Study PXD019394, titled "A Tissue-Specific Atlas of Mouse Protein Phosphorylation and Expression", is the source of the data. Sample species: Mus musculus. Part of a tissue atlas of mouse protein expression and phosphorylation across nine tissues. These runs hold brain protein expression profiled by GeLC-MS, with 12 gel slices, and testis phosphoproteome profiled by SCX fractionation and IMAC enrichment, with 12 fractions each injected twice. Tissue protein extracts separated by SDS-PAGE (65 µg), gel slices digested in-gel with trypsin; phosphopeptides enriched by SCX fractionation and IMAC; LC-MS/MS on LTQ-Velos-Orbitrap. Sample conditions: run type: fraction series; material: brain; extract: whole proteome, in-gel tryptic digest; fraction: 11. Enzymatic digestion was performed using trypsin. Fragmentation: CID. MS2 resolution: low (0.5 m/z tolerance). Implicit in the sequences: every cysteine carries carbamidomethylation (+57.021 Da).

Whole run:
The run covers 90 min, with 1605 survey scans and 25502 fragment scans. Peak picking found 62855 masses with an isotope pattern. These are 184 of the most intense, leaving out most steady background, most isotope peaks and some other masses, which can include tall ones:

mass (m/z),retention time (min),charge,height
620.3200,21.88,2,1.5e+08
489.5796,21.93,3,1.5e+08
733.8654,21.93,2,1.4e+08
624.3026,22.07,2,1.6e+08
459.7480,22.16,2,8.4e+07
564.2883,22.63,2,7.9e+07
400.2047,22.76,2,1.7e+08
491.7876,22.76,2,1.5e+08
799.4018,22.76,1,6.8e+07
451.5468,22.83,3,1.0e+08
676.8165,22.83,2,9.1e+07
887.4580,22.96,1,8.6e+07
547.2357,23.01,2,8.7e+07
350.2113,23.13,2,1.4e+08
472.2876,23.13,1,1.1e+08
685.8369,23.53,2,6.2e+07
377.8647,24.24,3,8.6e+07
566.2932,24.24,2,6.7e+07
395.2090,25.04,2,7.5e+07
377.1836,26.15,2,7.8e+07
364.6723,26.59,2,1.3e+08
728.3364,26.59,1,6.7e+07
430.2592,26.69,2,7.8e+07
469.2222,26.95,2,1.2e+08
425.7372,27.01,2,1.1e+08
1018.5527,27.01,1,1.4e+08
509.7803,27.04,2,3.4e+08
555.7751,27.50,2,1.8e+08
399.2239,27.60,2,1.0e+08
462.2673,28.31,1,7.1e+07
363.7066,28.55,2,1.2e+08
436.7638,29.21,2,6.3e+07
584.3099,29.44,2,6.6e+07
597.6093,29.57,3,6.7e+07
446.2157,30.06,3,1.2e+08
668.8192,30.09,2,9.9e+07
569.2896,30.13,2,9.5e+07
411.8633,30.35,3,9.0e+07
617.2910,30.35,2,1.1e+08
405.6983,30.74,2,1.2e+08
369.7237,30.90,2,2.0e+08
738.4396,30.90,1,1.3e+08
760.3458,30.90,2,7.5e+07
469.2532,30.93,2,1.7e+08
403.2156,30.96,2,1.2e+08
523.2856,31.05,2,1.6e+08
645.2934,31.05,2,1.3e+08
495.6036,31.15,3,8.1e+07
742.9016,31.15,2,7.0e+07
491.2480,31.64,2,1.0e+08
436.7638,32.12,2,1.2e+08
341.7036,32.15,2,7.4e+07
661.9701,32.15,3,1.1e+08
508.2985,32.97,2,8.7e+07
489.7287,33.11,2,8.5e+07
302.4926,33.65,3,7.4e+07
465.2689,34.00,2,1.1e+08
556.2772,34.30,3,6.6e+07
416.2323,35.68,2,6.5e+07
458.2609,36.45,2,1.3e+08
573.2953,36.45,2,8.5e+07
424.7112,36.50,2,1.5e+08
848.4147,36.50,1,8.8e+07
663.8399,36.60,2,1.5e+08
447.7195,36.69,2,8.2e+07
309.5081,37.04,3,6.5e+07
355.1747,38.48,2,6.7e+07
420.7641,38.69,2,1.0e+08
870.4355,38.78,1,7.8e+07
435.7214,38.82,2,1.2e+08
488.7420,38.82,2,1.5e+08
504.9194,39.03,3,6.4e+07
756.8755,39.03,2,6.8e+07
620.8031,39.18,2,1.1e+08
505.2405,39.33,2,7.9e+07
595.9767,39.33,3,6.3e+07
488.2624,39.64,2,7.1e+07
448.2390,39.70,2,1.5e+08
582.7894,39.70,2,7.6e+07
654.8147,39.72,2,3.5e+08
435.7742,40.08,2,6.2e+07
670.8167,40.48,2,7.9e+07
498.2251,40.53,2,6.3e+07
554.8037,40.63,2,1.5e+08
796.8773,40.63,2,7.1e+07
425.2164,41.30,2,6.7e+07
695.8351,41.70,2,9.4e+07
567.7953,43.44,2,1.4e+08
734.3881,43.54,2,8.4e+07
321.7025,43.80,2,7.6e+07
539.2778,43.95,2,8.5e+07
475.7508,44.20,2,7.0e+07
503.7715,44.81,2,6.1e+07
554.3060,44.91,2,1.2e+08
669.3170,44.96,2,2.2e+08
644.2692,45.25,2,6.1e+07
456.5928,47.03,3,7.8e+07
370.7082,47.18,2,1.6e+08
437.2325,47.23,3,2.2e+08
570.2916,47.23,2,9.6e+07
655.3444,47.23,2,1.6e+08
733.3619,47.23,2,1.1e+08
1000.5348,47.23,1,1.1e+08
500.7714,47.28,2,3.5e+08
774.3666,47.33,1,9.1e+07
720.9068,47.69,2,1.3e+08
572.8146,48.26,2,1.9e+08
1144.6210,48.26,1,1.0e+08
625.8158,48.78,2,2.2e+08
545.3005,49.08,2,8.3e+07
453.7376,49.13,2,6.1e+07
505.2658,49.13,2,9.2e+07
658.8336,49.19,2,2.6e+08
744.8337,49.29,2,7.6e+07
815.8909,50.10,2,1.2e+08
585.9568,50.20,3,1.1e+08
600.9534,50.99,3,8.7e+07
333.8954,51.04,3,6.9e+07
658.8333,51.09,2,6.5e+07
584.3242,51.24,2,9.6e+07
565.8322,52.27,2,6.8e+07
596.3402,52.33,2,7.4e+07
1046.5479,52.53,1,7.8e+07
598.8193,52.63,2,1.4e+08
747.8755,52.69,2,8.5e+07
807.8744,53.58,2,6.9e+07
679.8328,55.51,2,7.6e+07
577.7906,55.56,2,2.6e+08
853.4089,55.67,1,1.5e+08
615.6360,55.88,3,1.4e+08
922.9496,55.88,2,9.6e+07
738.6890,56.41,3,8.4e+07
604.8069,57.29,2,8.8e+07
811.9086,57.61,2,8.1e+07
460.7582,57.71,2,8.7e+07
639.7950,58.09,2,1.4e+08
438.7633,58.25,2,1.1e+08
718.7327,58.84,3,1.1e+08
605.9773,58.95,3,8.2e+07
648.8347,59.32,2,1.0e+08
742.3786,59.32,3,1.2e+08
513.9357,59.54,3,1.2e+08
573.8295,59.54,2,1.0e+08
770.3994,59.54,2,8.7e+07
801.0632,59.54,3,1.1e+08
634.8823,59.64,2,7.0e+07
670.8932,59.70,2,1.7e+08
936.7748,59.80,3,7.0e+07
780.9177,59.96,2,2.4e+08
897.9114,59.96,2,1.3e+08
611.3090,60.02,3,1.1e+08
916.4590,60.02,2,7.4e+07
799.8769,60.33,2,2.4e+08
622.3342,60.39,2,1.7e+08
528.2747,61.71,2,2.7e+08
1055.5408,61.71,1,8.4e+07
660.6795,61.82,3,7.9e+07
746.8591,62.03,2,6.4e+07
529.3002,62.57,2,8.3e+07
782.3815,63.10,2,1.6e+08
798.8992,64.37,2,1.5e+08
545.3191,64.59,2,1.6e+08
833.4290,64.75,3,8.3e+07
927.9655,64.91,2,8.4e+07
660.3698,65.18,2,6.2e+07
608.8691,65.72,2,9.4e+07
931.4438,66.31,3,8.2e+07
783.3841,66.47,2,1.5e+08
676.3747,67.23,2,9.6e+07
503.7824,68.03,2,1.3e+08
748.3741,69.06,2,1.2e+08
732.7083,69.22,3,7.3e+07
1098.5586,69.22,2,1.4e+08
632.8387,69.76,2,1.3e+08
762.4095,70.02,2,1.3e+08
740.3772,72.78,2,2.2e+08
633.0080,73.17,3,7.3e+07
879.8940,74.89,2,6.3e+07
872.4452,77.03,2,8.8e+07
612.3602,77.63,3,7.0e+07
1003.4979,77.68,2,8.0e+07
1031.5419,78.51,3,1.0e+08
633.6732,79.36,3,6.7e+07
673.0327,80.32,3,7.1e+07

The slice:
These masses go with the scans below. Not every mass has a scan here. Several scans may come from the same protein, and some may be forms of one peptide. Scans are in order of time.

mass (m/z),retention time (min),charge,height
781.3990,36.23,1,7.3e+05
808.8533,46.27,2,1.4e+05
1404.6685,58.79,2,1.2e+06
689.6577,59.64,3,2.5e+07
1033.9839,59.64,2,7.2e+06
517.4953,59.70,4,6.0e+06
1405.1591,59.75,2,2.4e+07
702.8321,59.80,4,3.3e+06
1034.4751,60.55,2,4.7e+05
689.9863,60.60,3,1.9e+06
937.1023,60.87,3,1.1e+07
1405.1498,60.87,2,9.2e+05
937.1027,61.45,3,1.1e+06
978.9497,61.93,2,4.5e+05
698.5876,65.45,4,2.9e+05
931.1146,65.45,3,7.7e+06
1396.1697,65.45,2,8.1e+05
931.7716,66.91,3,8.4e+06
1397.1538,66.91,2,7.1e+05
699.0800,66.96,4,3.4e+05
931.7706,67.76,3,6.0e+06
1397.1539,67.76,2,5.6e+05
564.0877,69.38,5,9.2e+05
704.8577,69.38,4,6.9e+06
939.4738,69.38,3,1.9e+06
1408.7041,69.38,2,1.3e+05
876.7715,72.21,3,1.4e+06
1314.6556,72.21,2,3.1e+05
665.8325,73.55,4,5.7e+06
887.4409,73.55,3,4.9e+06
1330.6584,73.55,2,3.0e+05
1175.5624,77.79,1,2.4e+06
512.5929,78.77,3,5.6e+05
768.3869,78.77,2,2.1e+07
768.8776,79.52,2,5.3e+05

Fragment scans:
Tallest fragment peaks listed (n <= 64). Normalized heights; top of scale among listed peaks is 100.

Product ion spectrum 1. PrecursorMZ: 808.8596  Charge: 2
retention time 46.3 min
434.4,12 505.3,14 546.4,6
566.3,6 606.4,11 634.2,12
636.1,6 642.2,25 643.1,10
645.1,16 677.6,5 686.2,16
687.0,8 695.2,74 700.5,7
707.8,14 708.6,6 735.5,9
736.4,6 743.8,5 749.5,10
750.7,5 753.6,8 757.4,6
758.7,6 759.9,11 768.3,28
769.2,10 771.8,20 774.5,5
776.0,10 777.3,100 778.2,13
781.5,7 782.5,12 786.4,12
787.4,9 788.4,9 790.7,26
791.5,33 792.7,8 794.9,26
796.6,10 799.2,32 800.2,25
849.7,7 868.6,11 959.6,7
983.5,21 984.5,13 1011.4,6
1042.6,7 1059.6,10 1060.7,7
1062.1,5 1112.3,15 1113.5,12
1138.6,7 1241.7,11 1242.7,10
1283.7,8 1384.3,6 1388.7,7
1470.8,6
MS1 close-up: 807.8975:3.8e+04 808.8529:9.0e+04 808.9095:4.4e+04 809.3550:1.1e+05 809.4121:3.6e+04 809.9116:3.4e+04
Candidates:
1. VEM(+15.99)EEDDFTASLSK (90%)
Protein: Voltage-dependent calcium channel subunit alpha-2/delta-1 (Cacna2d1, O08532)
Assignments:
ion	m/z
y12^2	695.2
y9	983.5
b9 or y10	1112.3
y5 or b4	505.3
y9+i	984.5
y4	434.4
b5	634.2
y8	868.6
y6	606.4
y11	1241.7
b6	749.5
y11+i	1242.7
y7-18	735.5
y7	753.6
y12	1388.7
b13	1470.8
b8	1011.4

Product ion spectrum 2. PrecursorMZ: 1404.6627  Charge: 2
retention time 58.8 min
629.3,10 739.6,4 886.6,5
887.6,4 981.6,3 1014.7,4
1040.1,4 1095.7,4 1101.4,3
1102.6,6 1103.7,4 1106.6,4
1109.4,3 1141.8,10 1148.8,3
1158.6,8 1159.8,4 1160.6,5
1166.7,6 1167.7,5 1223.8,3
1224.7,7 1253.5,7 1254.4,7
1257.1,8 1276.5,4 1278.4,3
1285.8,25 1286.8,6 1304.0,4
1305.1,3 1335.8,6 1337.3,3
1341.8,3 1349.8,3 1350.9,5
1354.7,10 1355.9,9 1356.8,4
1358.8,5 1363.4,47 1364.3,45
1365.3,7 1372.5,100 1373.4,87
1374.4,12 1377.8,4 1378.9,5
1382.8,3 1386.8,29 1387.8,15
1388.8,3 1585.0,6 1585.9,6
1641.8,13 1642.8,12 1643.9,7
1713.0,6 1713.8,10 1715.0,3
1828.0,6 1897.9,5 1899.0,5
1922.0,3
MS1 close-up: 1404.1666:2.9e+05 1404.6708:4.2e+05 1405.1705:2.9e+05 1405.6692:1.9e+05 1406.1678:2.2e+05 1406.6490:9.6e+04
Candidates:
1. HTGPGILSM(+15.99)ANAGPNTN(+0.98)GSQFFICTAK (50%)
2. HTGPGILSM(+15.99)ANAGPN(+0.98)TNGSQFFICTAK (40%)
Protein: Peptidyl-prolyl cis-trans isomerase A (Ppia, P17742)
Assignments (top candidate):
ion	m/z
y25^2	1285.8
y15	1642.8
y16	1713.8
y10	1158.6
y15+i	1643.9
y14	1585.9
b12	1166.7
b12+i	1167.7
b11	1095.7
b10	981.6
y16+i	1715.0

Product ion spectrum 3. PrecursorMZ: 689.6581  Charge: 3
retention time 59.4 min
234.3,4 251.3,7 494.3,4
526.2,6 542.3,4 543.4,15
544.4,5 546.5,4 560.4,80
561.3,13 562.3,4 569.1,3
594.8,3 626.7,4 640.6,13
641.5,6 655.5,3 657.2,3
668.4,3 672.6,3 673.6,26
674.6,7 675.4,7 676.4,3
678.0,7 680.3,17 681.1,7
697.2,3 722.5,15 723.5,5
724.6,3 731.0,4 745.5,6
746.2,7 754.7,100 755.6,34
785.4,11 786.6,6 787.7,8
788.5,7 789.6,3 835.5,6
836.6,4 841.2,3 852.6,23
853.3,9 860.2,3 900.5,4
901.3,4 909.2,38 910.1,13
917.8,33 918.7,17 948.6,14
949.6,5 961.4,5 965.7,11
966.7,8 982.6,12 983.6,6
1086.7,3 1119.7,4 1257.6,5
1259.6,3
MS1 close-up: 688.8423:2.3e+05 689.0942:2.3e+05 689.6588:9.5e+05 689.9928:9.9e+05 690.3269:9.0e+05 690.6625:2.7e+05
Candidates:
1. HLNEIDLFHCIDPNDSK (99%)
Protein: Prostaglandin E synthase 3 (Ptges3, Q9R0Q7)
Assignments:
ion	m/z
b12^2	754.7
y5	560.4
y15^2	909.2
b15^2	917.8
y11^2	673.6
b6	722.5
y9^2 or y5-17	543.4
y8	948.6
y5+i	561.3
b10^2	640.6
b8	982.6
y16^2	965.7
y13^2	787.7
b2	251.3
b8+i	983.6
b7	835.5
b6+i	723.5
y8+i	949.6
y12^2	731.0
y2	234.3
b7+i	836.6
b4	494.3
b9	1119.7
b14^2	860.2

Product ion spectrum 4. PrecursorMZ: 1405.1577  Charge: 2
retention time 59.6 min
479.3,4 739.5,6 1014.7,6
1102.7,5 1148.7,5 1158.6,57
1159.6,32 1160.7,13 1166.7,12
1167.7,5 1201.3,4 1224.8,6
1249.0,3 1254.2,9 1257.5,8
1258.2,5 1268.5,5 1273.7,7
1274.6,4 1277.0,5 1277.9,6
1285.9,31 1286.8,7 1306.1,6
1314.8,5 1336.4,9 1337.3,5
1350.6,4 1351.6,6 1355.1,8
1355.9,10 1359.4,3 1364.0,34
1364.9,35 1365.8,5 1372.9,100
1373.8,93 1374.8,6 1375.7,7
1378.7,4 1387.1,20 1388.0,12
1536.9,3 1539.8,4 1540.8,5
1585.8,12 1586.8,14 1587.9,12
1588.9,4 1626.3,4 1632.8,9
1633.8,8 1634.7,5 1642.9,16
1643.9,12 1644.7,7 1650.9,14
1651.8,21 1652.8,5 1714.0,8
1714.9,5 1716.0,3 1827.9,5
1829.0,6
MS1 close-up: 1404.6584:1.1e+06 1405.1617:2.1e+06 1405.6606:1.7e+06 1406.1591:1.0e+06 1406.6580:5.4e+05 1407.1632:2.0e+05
Candidates:
1. HTGPGILSM(+15.99)ANAGPNTN(+0.98)GSQFFICTAK picked at isotope +1 (65%)
2. HTGPGILSM(+15.99)AN(+0.98)AGPNTN(+0.98)GSQFFICTAK (10%)
3. HTGPGILSM(+15.99)ANAGPN(+0.98)TN(+0.98)GSQFFICTAK (10%)
Protein: Peptidyl-prolyl cis-trans isomerase A (Ppia, P17742), if the peptide is right
Assignments (top candidate):
ion	m/z
y10	1158.6
y10+i	1159.6
y25^2	1285.9
y15	1642.9
b17	1650.9
y14+i	1586.8
b12	1166.7
y14	1585.8
y15+i	1643.9
y26^2	1336.4
b17-18	1632.8
y24^2	1257.5
y16	1714.0
y11	1273.7
y8	1014.7
y6	739.5
y17+i	1829.0
y16+i	1714.9
b12-18	1148.7
y17	1827.9
b12+i	1167.7
y11+i	1274.6
y4	479.3

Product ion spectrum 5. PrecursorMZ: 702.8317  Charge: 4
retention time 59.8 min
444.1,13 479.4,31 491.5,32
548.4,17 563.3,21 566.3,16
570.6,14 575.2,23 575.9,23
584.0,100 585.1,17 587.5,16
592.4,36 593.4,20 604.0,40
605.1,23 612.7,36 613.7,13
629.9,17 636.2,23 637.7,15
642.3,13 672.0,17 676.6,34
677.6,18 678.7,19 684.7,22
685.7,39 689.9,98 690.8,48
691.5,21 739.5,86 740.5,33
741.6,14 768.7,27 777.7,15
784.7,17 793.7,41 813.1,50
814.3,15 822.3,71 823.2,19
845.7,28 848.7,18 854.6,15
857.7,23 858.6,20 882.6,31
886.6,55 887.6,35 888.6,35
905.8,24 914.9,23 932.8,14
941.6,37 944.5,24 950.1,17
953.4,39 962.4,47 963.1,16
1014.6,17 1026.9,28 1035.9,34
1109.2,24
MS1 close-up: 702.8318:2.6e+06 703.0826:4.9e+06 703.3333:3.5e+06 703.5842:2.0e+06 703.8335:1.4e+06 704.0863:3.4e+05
Candidates:
1. HTGPGILSM(+15.99)ANAGPNTN(+0.98)GSQFFICTAK (70%)
2. HTGPGILSM(+15.99)ANAGPN(+0.98)TNGSQFFICTAK (20%)
3. HTGPGILSM(+15.99)AN(+0.98)AGPNTNGSQFFICTAK (5%)
Protein: Peptidyl-prolyl cis-trans isomerase A (Ppia, P17742)
Assignments (top candidate):
ion	m/z
b12^2	584.0
y6	739.5
y15^2	822.3
y7	886.6
b20^2	962.4
y14^2	793.7
y5	592.4
b13^2	612.7
y7+i	887.6
b7	676.6
b21^2	1035.9
y6+i	740.5
b10^2	491.5
y4	479.4
b16^2	768.7
b22^2	1109.2
y16^2	857.7
b6	563.3
b7+i	677.6
y8	1014.6
b11^2	548.4
y18^2	950.1
b18^2	854.6
y11^2	637.7
y7^2	444.1

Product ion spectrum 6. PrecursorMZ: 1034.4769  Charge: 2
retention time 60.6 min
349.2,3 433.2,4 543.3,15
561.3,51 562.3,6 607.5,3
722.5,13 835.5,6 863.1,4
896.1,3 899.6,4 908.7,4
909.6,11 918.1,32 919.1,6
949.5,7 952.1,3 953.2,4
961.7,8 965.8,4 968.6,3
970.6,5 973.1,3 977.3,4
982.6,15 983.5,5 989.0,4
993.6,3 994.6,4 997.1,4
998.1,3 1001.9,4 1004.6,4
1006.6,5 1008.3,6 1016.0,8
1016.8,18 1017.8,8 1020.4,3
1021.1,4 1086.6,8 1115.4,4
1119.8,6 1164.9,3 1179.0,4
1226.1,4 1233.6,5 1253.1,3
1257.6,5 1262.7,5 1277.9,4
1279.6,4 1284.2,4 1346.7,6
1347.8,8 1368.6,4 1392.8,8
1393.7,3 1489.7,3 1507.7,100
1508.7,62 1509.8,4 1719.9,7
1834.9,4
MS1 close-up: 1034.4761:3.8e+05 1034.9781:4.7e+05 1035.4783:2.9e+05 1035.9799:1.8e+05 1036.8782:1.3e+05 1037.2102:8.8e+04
Compared with scan 3, this peptide measures about 0.99 Da heavier. Recurring here: scan 3's b6, b7, b8, b15^2 and y15^2.
Candidates:
1. HLNEIDLFHCIDPN(+0.98)DSK (98%)
Protein: Prostaglandin E synthase 3 (Ptges3, Q9R0Q7)
Assignments:
ion	m/z
b12	1507.7
b12+i	1508.7
y5	561.3
b15^2	918.1
b8	982.6
y5-18	543.3
b6	722.5
y15^2	909.6
b16^2	961.7
y9	1086.6
b11	1392.8
y8	949.5
b14	1719.9
y5+i	562.3
b7	835.5
y11	1346.7
b8+i	983.5
y10	1233.6
b10-17	1262.7
b10	1279.6
b15	1834.9
b12-18	1489.7
b5	607.5
b11+i	1393.7
y3	349.2

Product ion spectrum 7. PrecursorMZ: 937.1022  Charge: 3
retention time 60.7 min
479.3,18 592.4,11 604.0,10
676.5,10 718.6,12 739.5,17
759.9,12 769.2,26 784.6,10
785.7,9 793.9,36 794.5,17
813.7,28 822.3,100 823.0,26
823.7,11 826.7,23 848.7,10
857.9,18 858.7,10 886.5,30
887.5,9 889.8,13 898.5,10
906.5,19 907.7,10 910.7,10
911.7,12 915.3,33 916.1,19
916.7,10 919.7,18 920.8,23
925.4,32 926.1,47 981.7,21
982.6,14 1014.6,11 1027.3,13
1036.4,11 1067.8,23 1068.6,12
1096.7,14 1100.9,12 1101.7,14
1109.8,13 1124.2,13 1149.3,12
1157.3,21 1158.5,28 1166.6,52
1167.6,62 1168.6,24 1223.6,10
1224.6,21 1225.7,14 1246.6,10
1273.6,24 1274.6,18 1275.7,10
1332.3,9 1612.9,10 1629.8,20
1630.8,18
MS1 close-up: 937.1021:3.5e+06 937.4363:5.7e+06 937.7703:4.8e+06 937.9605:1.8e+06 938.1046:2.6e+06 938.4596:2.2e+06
Candidates:
1. HTGPGILSM(+15.99)ANAGPN(+0.98)TN(+0.98)GSQFFICTAK (80%)
2. HTGPGILSM(+15.99)AN(+0.98)AGPNTN(+0.98)GSQFFICTAK (15%)
Protein: Peptidyl-prolyl cis-trans isomerase A (Ppia, P17742)
Assignments (top candidate):
ion	m/z
y15^2	822.3
b12	1166.6
y14^2	793.9
y17^2	915.3
y7	886.5
y10	1158.5
b16^2	769.2
y11	1273.6
b17^2	826.7
y20^2	1067.8
b10	981.7
y11+i	1274.6
y16^2	857.9
y4	479.3
y6	739.5
b10+i	982.6
y9	1101.7
y21^2	1124.2
b22^2	1109.8
b16-18^2	759.9
b15^2	718.6
y5	592.4
y8	1014.6
b13	1223.6
b19^2	898.5
b7	676.5
y7+i	887.5
b26^2	1332.3

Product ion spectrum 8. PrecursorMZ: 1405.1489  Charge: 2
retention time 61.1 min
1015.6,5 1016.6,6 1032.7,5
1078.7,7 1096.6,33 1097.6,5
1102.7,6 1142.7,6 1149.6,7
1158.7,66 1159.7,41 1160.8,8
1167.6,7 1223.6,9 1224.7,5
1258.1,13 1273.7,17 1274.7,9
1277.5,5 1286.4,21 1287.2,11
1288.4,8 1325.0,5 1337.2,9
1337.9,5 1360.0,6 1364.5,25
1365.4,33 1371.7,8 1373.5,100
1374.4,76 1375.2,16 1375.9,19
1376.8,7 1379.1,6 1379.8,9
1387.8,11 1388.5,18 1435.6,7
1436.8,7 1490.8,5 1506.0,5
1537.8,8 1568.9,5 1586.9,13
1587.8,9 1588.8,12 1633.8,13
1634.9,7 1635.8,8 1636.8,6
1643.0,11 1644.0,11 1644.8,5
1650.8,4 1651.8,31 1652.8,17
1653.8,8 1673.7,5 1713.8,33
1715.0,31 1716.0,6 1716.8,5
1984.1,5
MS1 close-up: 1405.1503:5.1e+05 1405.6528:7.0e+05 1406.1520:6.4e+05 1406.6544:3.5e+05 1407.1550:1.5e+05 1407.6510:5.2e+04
Candidates:
1. HTGPGILSM(+15.99)AN(+0.98)AGPNTN(+0.98)GSQFFICTAK (65%)
2. HTGPGILSM(+15.99)ANAGPN(+0.98)TN(+0.98)GSQFFICTAK (15%)
3. HTGPGILSM(+15.99)AN(+0.98)AGPNTNGSQ(+0.98)FFICTAK (5%)
Protein: Peptidyl-prolyl cis-trans isomerase A (Ppia, P17742), if the peptide is right
Assignments (top candidate):
ion	m/z
y10	1158.7
y10+i	1159.7
y16	1713.8
b11	1096.6
b17	1651.8
y16+i	1715.0
y25^2	1286.4
b17+i	1652.8
y11	1273.7
b17-18	1633.8
y15+i	1644.0
y15	1643.0
y11+i	1274.7
b12-18	1149.6
b12	1167.6
b11-18	1078.7
b11+i	1097.6
b13	1224.7

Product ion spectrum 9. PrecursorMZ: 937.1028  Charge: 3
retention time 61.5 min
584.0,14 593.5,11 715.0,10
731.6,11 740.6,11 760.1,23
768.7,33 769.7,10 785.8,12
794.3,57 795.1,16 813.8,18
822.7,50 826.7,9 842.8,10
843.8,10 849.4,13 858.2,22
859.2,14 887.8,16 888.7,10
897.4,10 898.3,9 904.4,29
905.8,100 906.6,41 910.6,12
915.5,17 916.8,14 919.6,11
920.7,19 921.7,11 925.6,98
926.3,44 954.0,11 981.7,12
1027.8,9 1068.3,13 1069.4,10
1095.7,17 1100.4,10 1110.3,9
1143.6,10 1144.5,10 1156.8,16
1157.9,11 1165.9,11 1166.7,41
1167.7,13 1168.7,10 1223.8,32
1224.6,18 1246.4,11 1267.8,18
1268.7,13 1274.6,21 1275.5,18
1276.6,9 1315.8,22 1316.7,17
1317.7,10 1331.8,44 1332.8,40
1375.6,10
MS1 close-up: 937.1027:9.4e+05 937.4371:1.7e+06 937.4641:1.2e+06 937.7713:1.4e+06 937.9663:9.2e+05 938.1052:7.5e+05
Candidates: no peptide assigned

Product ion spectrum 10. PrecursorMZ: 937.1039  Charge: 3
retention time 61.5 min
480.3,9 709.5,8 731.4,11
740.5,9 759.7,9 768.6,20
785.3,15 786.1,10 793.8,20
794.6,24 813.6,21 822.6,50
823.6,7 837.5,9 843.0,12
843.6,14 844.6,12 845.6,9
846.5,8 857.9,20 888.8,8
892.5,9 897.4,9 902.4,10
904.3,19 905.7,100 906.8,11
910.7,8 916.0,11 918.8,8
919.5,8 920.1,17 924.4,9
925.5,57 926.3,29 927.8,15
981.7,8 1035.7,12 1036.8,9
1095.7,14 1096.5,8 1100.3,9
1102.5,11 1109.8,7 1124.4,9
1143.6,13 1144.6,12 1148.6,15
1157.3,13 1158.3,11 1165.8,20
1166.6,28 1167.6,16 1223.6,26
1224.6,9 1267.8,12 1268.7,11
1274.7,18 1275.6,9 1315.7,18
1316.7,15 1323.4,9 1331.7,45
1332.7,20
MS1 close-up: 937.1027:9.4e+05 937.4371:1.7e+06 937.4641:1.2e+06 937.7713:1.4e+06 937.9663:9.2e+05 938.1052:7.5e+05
Candidates:
1. HTGPGILSM(+15.99)ANAGPNTN(+0.98)GSQ(+0.98)FFICTAK (60%)
Protein: Peptidyl-prolyl cis-trans isomerase A (Ppia, P17742), if the peptide is right
Assignments:
ion	m/z
y15^2	822.6
b26^2	1331.7
b12	1166.6
b13	1223.6
b16^2	768.6
y14^2	793.8
y16^2	857.9
y11	1274.7
b12+i	1167.6
b12-18	1148.6
b11	1095.7
y9	1102.5
y21^2	1124.4
b9-18	892.5
b13+i	1224.6
y11+i	1275.6
b10	981.7
b11+i	1096.5
b9	910.7
b19-18^2	888.8
b22^2	1109.8

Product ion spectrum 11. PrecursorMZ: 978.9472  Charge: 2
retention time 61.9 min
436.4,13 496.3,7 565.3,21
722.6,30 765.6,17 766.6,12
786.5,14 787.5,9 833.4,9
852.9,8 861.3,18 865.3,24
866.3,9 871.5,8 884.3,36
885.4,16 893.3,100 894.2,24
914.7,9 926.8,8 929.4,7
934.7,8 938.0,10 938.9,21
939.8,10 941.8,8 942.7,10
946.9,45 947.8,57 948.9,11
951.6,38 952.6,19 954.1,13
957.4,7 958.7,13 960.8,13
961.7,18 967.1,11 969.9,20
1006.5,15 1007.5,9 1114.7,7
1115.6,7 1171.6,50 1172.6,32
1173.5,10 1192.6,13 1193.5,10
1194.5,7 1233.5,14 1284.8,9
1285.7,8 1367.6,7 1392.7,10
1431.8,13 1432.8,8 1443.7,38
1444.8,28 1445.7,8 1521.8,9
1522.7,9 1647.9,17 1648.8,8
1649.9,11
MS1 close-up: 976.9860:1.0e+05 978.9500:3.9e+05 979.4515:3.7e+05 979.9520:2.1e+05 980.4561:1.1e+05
Candidates:
1. TAHSEM(+15.99)IGYWTVEFGGR (99%)
Protein: Protein NipSnap homolog 3B (Nipsnap3b, Q9CQE1)
Assignments:
ion	m/z
y15^2	893.3
y10	1171.6
y8	951.6
y15-18^2	884.3
y10+i	1172.6
precursor-18^2	969.9
y8+i	952.6
y7	765.6
y14	1647.9
b9	1006.5
b7	786.5
y12	1431.8
b10	1192.6
y4	436.4
b10+i	1193.5
b12	1392.7
y11	1284.8
b13	1521.8
b13+i	1522.7
b9+i	1007.5
y12+i	1432.8
y14+i	1648.8
y11+i	1285.7
y9	1114.7

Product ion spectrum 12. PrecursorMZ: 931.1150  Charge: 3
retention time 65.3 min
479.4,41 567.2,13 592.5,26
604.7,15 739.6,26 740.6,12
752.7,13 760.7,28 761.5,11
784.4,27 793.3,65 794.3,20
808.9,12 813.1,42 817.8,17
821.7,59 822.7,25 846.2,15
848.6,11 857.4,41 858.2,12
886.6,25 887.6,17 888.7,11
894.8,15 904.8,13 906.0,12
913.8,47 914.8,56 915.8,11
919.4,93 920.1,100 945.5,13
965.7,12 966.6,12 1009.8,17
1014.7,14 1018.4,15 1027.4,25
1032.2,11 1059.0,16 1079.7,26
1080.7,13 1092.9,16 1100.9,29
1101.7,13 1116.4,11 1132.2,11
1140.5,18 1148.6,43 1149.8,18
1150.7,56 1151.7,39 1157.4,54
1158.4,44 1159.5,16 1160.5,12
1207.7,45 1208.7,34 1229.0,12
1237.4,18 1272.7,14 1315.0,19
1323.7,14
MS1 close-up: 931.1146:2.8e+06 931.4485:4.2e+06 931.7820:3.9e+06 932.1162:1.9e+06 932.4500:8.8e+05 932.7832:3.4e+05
Candidates:
1. HTGPGILSMANAGPNTNGSQFFICTAK (99%)
Protein: Peptidyl-prolyl cis-trans isomerase A (Ppia, P17742)
Assignments:
ion	m/z
y14^2	793.3
y15^2	821.7
b12	1150.7
b23^2	1157.4
y17^2	913.8
b13	1207.7
y16^2	857.4
y4	479.4
b12+i	1151.7
b13+i	1208.7
b22^2	1100.9
b16^2	760.7
b11	1079.7
y6	739.6
y5	592.5
b21^2	1027.4
y7	886.6
b24^2	1237.4
b17^2	817.8
y7+i	887.6
b13^2	604.7
b18^2	846.2
y11	1272.7
y8	1014.7
y9	1101.7
b11+i	1080.7
b10	965.7
y6+i	740.6

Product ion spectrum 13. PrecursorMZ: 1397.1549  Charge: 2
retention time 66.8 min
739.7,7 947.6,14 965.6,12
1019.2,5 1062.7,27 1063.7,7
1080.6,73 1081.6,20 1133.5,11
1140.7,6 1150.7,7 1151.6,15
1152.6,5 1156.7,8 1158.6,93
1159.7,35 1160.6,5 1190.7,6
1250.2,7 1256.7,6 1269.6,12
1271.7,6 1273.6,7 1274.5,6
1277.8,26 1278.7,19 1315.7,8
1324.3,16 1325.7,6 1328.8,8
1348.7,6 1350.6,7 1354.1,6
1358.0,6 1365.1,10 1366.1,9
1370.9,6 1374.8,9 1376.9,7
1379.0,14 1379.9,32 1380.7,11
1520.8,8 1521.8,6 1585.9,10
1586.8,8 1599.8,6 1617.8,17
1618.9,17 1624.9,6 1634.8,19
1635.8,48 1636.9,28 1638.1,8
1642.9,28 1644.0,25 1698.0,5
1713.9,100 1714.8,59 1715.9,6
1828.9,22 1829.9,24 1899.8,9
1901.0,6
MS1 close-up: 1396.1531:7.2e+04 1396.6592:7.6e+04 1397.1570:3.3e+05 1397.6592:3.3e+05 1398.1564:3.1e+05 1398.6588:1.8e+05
Candidates:
1. HTGPGILSMAN(+0.98)AGPNTN(+0.98)GSQFFICTAK (90%)
Protein: Peptidyl-prolyl cis-trans isomerase A (Ppia, P17742)
Assignments:
ion	m/z
y16	1713.9
y10	1158.6
b11	1080.6
y16+i	1714.8
b17	1635.8
y10+i	1159.7
y15	1642.9
b17+i	1636.9
b11-18	1062.7
y15+i	1644.0
y17+i	1829.9
y17	1828.9
b11+i	1081.6
b17-18	1617.8
b17-18+i	1618.9
b26^2	1324.3
b12	1151.6
b10-18	947.6
b10	965.6
b12-18	1133.5
y14	1585.9
y12	1374.8
y18	1899.8
y14+i	1586.8
y26^2	1328.8
b16	1520.8
y11	1273.6
y10-18	1140.7
b16+i	1521.8
b13-18	1190.7
y11-17	1256.7
y18+i	1901.0
y15-18	1624.9
y11+i	1274.5
b12+i	1152.6

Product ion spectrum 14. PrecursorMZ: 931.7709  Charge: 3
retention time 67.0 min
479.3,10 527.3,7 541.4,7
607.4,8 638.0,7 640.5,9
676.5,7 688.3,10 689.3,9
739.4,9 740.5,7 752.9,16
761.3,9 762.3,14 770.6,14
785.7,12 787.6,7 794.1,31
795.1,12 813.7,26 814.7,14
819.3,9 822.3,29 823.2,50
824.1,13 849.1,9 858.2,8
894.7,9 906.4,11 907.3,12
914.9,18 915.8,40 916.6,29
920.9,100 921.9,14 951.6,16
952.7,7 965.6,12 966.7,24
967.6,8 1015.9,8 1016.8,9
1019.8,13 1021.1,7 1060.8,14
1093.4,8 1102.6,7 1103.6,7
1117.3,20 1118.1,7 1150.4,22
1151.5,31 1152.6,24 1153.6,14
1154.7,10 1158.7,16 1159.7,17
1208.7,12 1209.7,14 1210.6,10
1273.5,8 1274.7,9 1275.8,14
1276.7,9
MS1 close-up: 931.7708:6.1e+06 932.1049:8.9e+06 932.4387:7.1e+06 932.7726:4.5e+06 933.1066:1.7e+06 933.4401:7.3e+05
Against scan 12, the neutral mass is about 1.97 Da heavier. The peaks in common include scan 12's b10, y4 and y6.
Candidates:
1. HTGPGILSMANAGPNTN(+0.98)GSQ(+0.98)FFICTAK (55%)
2. HTGPGILSMANAGPN(+0.98)TN(+0.98)GSQFFICTAK (15%)
3. HTGPGILSMAN(+0.98)AGPNTN(+0.98)GSQFFICTAK (10%)
4. HTGPGILSMANAGPN(+0.98)TNGSQ(+0.98)FFICTAK (10%)
Protein: Peptidyl-prolyl cis-trans isomerase A (Ppia, P17742)
Assignments (top candidate):
ion	m/z
y14^2	794.1
y15^2	822.3
y17^2	914.9
y10	1159.7
b10	965.6
y12^2	688.3
y4	479.3
y11	1274.7
y6	739.4
y19^2	1015.9
y16^2	858.2
y11^2	638.0
b7	676.5
y9	1102.6

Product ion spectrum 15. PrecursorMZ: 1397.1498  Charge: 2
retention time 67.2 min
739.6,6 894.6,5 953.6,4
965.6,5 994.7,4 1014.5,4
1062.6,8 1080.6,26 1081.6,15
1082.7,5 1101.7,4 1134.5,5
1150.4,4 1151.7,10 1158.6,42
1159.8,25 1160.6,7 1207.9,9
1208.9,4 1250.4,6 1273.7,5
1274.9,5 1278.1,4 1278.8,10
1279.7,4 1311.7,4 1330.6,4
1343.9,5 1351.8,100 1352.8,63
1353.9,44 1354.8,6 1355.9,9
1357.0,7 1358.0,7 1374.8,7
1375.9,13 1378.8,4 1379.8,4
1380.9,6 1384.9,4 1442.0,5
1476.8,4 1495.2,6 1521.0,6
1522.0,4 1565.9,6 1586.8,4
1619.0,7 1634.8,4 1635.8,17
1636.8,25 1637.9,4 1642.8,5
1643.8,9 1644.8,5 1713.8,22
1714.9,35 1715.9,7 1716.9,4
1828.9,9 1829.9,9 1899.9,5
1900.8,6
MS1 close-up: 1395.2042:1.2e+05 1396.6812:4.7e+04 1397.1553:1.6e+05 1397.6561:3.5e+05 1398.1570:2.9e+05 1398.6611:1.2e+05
The same precursor as scan 13 and at about the same time. The peaks in common include that scan's b17, y10, y11, y12, y15, y16, y17 and y18.
Candidates:
1. HTGPGILSMAN(+0.98)AGPNTN(+0.98)GSQFFICTAK (85%)
Protein: Peptidyl-prolyl cis-trans isomerase A (Ppia, P17742)
Assignments:
ion	m/z
y10	1158.6
b11	1080.6
y10+i	1159.8
y16	1713.8
b17	1635.8
b11+i	1081.6
b12	1151.7
y17+i	1829.9
y17	1828.9
b11-18	1062.6
y12	1374.8
y18+i	1900.8
b10	965.6
y11	1273.7
b9	894.6
y15	1642.8
b12-17	1134.5
y18	1899.9
y11+i	1274.9
y8	1014.5

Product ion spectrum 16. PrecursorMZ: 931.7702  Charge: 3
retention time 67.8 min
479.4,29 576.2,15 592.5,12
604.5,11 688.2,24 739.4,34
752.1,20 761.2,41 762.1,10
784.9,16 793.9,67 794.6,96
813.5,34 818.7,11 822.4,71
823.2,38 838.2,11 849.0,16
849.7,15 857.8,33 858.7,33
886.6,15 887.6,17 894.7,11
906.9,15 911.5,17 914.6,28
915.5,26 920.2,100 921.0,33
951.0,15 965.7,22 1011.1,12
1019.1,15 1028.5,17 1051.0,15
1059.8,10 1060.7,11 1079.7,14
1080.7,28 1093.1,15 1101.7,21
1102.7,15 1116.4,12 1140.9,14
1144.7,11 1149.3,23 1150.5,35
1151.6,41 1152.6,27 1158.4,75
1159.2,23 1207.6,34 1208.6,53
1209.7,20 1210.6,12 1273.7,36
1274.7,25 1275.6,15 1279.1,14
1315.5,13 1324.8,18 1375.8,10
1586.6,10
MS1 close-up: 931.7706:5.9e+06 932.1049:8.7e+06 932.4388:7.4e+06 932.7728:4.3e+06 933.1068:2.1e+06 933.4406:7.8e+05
Against scan 12, this peptide measures about 1.97 Da heavier. Shared peaks include scan 12's b12, b13, b13^2, y4, y5, y6, y7 and y16^2.
Candidates:
1. HTGPGILSMANAGPNTN(+0.98)GSQ(+0.98)FFICTAK (55%)
2. HTGPGILSMANAGPN(+0.98)TN(+0.98)GSQFFICTAK (30%)
3. HTGPGILSMANAGPN(+0.98)TNGSQ(+0.98)FFICTAK (5%)
Protein: Peptidyl-prolyl cis-trans isomerase A (Ppia, P17742)
Assignments (top candidate):
ion	m/z
b23^2	1158.4
y15^2	822.4
y14^2	793.9
b12	1150.5
b13	1207.6
y6	739.4
y16^2	857.8
y4	479.4
b10	965.7
b22^2	1101.7
y7	886.6
b21-18^2	1019.1
b11	1079.7
y21^2	1116.4
y5	592.5
b13^2	604.5
b9	894.7
y14	1586.6
y12	1375.8
y20^2	1059.8

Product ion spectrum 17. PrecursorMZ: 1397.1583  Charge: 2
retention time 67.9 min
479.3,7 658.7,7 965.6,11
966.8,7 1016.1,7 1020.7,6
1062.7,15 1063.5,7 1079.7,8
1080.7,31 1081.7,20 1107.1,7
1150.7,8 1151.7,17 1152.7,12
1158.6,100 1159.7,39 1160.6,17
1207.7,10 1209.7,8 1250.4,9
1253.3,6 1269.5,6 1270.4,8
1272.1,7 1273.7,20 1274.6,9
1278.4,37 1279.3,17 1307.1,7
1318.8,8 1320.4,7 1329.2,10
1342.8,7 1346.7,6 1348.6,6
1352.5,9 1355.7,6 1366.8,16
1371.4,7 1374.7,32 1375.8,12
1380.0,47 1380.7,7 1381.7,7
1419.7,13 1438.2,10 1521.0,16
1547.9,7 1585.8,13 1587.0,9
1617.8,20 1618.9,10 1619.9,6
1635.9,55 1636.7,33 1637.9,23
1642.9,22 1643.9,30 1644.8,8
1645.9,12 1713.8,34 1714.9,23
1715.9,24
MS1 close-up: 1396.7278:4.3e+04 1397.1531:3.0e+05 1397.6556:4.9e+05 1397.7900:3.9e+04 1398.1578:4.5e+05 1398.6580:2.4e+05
Same precursor as scan 13. Recurring here: that scan's b12, b17, y10, y11, y12, y14, y15 and y16.
Candidates:
1. HTGPGILSMAN(+0.98)AGPNTN(+0.98)GSQFFICTAK (60%)
2. HTGPGILSMANAGPN(+0.98)TN(+0.98)GSQFFICTAK (25%)
Protein: Peptidyl-prolyl cis-trans isomerase A (Ppia, P17742)
Assignments (top candidate):
ion	m/z
y10	1158.6
b17	1635.9
y10+i	1159.7
y25^2	1278.4
y16	1713.8
b17+i	1636.7
y12	1374.7
b11	1080.7
y16+i	1714.9
y15	1642.9
y11	1273.7
b17-18	1617.8
b11+i	1081.7
b12	1151.7
b11-18	1062.7
y14	1585.8
b15	1419.7
b12+i	1152.7
y12+i	1375.8
b10	965.6
b17-18+i	1618.9
y14+i	1587.0
y11+i	1274.6
y19^2	1016.1
y4	479.3
y21-18^2	1107.1

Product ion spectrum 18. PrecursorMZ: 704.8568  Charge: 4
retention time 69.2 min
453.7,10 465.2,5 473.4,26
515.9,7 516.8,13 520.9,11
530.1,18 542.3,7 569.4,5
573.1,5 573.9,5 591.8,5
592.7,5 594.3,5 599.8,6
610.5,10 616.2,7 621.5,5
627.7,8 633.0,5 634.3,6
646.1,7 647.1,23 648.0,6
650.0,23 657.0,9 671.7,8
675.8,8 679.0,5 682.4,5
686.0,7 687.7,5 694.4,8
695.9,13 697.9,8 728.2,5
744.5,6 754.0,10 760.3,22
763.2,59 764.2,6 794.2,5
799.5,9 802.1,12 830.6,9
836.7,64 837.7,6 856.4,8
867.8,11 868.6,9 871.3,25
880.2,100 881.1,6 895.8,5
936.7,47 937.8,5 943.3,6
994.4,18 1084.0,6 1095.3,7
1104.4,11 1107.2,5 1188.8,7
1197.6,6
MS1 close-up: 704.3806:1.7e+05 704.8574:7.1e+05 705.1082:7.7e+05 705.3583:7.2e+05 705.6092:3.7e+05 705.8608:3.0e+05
Candidates:
1. RKPVEGYDISFLITNFHTEQMYK (99%)
Protein: Actin-related protein 2/3 complex subunit 4 (Arpc4, P59999)
Assignments:
ion	m/z
y14^2	880.2
y13^2	836.7
y12^2	763.2
y15^2 or y7	936.7
b8^2	473.4
b11^2	647.1
y10^2	650.0
b13^2	760.3
y16^2	994.4
b9^2	530.1
b15^2	867.8
y18^2	1104.4
b5	610.5
y12-18^2	754.0
b7	830.6
y6	799.5
b20^2	1188.8
y9	1197.6
y4	569.4

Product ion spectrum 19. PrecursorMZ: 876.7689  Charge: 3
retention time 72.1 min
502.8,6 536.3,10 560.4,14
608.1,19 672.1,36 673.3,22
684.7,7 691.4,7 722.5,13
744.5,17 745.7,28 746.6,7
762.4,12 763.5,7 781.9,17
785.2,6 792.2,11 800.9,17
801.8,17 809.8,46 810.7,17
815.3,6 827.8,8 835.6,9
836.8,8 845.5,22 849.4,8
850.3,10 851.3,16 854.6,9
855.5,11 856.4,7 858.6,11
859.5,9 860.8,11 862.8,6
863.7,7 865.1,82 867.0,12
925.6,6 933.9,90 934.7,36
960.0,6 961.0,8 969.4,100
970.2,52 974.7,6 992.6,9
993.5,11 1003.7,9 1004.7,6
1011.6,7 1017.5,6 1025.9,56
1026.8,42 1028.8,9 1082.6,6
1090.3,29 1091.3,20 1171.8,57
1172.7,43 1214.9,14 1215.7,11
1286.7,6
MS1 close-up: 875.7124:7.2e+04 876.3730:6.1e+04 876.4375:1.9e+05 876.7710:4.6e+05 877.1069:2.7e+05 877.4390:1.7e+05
Candidates:
1. EGVYELATFQ(+0.98)M(+15.99)KPGGPALWGNAFK (65%)
2. EGVYELATFQM(+15.99)KPGGPALWGNAFK picked at isotope +1 (15%)
3. EGVYELATFQM(+15.99)KPGGPALWGN(+0.98)AFK (5%)
Protein: Protein NipSnap homolog 3B (Nipsnap3b, Q9CQE1)
Assignments (top candidate):
ion	m/z
y18^2	969.4
y17^2	933.9
y21^2	1171.8
y19^2	1025.9
y15^2	809.8
y13^2	672.1
y14^2	745.7
b8-18	845.5
y12^2	608.1
y21^3	781.9
y6	722.5
b7	762.4
y5	536.3
y7	835.6
y9	1003.7
b6	691.4
b7+i	763.5
b11	1286.7
b14^2	785.2
y9+i	1004.7

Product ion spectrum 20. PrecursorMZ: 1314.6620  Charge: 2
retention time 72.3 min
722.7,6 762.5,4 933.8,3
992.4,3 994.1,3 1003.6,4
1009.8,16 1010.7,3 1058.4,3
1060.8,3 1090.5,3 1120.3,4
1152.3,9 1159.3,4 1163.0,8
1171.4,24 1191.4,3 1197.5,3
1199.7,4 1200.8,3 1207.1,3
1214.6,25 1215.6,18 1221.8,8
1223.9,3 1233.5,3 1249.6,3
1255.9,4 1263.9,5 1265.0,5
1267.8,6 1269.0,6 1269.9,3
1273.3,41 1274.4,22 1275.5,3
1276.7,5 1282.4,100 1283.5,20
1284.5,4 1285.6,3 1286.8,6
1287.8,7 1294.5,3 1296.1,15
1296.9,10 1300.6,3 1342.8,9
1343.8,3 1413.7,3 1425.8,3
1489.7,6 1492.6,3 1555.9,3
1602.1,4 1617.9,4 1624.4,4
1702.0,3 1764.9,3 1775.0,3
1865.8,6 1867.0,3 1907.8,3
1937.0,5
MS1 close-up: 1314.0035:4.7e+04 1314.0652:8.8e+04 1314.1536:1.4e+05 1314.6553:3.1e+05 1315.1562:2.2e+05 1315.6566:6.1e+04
Candidates:
1. EGVYELATFQM(+15.99)KPGGPALWGNAFK picked at isotope +1 (99%)
Protein: Protein NipSnap homolog 3B (Nipsnap3b, Q9CQE1)
Assignments:
ion	m/z
y12	1214.6
y21^2	1171.4
y12+i	1215.6
y13	1342.8
y17	1865.8
y14	1489.7
y18	1937.0
y9	1003.6
b7	762.5
y15	1617.9
b9-18	992.4
b13-18	1492.6
y23^2	1249.6
y10	1060.8
b12	1413.7
y13+i	1343.8
b17-18	1775.0

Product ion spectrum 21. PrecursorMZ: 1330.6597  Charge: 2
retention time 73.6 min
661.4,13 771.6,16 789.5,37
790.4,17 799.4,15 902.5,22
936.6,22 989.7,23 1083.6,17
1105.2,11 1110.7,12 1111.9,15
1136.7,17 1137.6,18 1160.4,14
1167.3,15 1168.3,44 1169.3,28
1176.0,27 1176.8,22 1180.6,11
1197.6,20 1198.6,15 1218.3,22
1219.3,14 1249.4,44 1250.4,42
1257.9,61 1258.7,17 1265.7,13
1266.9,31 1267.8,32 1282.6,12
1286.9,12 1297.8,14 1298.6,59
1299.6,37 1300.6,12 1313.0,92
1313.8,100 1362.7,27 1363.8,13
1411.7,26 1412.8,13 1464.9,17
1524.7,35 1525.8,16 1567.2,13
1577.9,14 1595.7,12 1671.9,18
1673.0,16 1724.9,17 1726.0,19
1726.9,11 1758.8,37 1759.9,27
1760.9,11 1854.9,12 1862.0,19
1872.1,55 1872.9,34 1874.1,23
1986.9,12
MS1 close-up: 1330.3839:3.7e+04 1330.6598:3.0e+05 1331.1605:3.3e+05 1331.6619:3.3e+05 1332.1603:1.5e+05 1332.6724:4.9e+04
Compared with scan 18, this peptide measures about 156.09 Da lighter. Shared peaks include that scan's y6 and y9. Shifted by that mass, divided by the ion's charge: scan 18's b20^2 to 1110.7 (b19^2 here).
Candidates:
1. KPVEGYDISFLITNFHTEQMYK (99%)
Protein: Actin-related protein 2/3 complex subunit 4 (Arpc4, P59999)
Assignments:
ion	m/z
b21^2 or y21-18^2	1257.9
y10	1298.6
y15	1872.1
y14	1758.8
y10+i	1299.6
b7	789.5
y12	1524.7
y15+i	1872.9
y21^2	1266.9
y14+i	1759.9
b12	1362.7
y11	1411.7
b9	989.7
y20^2	1218.3
y7 or y15^2	936.6
b8	902.5
y9	1197.6
b16	1862.0
b15+i	1726.0
y13	1671.9
y8	1083.6
b15	1724.9
b10	1136.7
b7+i	790.4
y13+i	1673.0
y12+i	1525.8
y9+i	1198.6
y6	799.4
b14	1577.9
y11+i	1412.8
b12+i	1363.8
b19^2	1110.7
y16	1986.9
y15-17	1854.9
y9-17	1180.6

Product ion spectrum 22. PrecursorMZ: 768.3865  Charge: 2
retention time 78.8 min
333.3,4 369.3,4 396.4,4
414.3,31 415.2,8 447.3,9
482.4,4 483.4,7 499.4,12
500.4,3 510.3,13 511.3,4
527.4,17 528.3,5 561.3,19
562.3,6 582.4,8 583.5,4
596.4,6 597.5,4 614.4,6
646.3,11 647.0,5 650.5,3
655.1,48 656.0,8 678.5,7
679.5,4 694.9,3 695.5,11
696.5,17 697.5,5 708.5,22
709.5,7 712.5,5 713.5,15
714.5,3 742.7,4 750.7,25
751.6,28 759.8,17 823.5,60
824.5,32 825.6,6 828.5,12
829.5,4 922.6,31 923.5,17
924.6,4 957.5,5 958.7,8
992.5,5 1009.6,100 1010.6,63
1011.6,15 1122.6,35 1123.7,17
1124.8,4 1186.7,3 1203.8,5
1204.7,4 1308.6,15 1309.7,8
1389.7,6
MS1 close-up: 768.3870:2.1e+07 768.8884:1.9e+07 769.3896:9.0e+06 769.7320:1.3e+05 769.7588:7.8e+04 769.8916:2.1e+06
Candidates:
1. LNWLSVDFNNWK (99%)
Protein: Prostaglandin E synthase 3 (Ptges3, Q9R0Q7)
Assignments:
ion	m/z
y8	1009.6
y8+i	1010.6
y6	823.5
y10^2	655.1
y9	1122.6
y6+i	824.5
y7	922.6
b3	414.3
y5	708.5
y4	561.3
y9+i	1123.7
precursor-18^2	759.8
y7+i	923.5
b4	527.4
b6-17	696.5
y10	1308.6
b6	713.5
b4-17	510.3
a4	499.4
b7	828.5
b6-18	695.5
y3	447.3
y10+i	1309.7
b8-17	958.7
b3+i	415.2
y5+i	709.5
y4+i	562.3
b5-18	596.4
b5	614.4
b11	1389.7
b8-18	957.5
y8-17	992.5
b4+i	528.3
b10	1203.8
b6-17+i	697.5
b7+i	829.5
b10+i	1204.7
y2	333.3
b3-18	396.4
b4-17+i	511.3
b10-17	1186.7
b6+i	714.5

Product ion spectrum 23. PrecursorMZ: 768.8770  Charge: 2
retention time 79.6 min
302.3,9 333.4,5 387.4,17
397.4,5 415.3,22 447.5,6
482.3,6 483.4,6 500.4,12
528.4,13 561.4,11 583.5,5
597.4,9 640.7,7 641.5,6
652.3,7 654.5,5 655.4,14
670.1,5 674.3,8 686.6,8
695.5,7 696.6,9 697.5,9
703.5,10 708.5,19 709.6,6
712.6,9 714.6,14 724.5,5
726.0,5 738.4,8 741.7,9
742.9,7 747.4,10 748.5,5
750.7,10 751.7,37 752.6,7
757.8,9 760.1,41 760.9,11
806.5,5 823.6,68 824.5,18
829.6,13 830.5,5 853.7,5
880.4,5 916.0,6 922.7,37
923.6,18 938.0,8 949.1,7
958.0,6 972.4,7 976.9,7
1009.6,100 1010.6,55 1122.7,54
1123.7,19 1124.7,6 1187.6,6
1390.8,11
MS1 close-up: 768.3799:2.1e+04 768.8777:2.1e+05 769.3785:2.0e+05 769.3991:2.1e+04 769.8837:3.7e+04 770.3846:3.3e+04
Compared with scan 22, the neutral mass is about 0.98 Da heavier. Shared peaks include that scan's y2, y3, y4, y5, y6, y7, y8 and y9.
Candidates:
1. LN(+0.98)WLSVDFNNWK (90%)
Protein: Prostaglandin E synthase 3 (Ptges3, Q9R0Q7)
Assignments:
ion	m/z
y8	1009.6
y6	823.6
y8+i	1010.6
y9	1122.7
precursor-18^2	760.1
y7	922.7
b3	415.3
y5	708.5
y9+i	1123.7
y6+i	824.5
y7+i	923.6
a3	387.4
b6	714.6
b4	528.4
b7	829.6
a4	500.4
y4	561.4
b11	1390.8
y11-18^2	703.5
b6-18	696.6
y11^2	712.6
b5-18	597.4
a6	686.6
y5+i	709.6
y3	447.5
b10-17	1187.6
y6-17	806.5
y2	333.4
b7+i	830.5
b3-18	397.4

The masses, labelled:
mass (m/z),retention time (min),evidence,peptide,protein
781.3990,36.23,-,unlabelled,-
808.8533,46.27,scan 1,VEM(+15.99)EEDDFTASLSK,Cacna2d1
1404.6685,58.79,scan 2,HTGPGILSM(+15.99)ANAGPNTN(+0.98)GSQFFICTAK (site uncertain),Ppia
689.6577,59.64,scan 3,HLNEIDLFHCIDPNDSK,Ptges3
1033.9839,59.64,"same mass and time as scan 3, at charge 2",HLNEIDLFHCIDPNDSK,Ptges3
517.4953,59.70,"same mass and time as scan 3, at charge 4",HLNEIDLFHCIDPNDSK,Ptges3
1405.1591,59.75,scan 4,HTGPGILSM(+15.99)ANAGPNTN(+0.98)GSQFFICTAK picked at isotope +1 (uncertain),"Ppia, if the peptide is right"
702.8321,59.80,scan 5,HTGPGILSM(+15.99)ANAGPNTN(+0.98)GSQFFICTAK (site uncertain),Ppia
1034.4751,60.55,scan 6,HLNEIDLFHCIDPN(+0.98)DSK,Ptges3
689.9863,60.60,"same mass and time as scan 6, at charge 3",HLNEIDLFHCIDPN(+0.98)DSK,Ptges3
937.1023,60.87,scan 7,HTGPGILSM(+15.99)ANAGPN(+0.98)TN(+0.98)GSQFFICTAK (site uncertain),Ppia
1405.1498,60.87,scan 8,HTGPGILSM(+15.99)AN(+0.98)AGPNTN(+0.98)GSQFFICTAK (uncertain),"Ppia, if the peptide is right"
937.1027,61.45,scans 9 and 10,HTGPGILSM(+15.99)ANAGPNTN(+0.98)GSQ(+0.98)FFICTAK (uncertain),"Ppia, if the peptide is right"
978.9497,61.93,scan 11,TAHSEM(+15.99)IGYWTVEFGGR,Nipsnap3b
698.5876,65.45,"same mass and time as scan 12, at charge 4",HTGPGILSMANAGPNTNGSQFFICTAK,Ppia
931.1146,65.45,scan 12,HTGPGILSMANAGPNTNGSQFFICTAK,Ppia
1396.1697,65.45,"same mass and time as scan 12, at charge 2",HTGPGILSMANAGPNTNGSQFFICTAK,Ppia
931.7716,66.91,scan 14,HTGPGILSMANAGPNTN(+0.98)GSQ(+0.98)FFICTAK (site uncertain),Ppia
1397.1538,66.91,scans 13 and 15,HTGPGILSMAN(+0.98)AGPNTN(+0.98)GSQFFICTAK,Ppia
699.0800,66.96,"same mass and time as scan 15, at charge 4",HTGPGILSMAN(+0.98)AGPNTN(+0.98)GSQFFICTAK,Ppia
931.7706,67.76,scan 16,HTGPGILSMANAGPNTN(+0.98)GSQ(+0.98)FFICTAK (site uncertain),Ppia
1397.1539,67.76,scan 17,HTGPGILSMAN(+0.98)AGPNTN(+0.98)GSQFFICTAK (site uncertain),Ppia
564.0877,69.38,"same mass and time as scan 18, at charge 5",RKPVEGYDISFLITNFHTEQMYK,Arpc4
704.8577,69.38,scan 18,RKPVEGYDISFLITNFHTEQMYK,Arpc4
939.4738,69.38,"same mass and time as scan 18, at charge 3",RKPVEGYDISFLITNFHTEQMYK,Arpc4
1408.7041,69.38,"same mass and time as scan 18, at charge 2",RKPVEGYDISFLITNFHTEQMYK,Arpc4
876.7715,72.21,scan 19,EGVYELATFQ(+0.98)M(+15.99)KPGGPALWGNAFK (modification uncertain),Nipsnap3b
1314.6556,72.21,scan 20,EGVYELATFQM(+15.99)KPGGPALWGNAFK picked at isotope +1,Nipsnap3b
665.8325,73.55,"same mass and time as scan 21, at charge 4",KPVEGYDISFLITNFHTEQMYK,Arpc4
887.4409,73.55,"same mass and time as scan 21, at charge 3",KPVEGYDISFLITNFHTEQMYK,Arpc4
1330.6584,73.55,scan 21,KPVEGYDISFLITNFHTEQMYK,Arpc4
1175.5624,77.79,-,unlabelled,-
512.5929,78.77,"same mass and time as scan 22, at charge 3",LNWLSVDFNNWK,Ptges3
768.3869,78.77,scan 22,LNWLSVDFNNWK,Ptges3
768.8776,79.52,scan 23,LN(+0.98)WLSVDFNNWK,Ptges3

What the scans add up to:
- Scans 3, 6, 22 and 23: 2 peptides of Prostaglandin E synthase 3 (Ptges3, Q9R0Q7). These scans cover residues 49-65 and 96-107 of its 160 residues.
- Scans 11, 19 and 20: 2 peptides of Protein NipSnap homolog 3B (Nipsnap3b, Q9CQE1). These scans cover residues 64-80 and 143-166 of its 247 residues.
- Scans 18 and 21: 2 peptides of Actin-related protein 2/3 complex subunit 4 (Arpc4, P59999). These scans cover residues 106-128 of its 168 residues.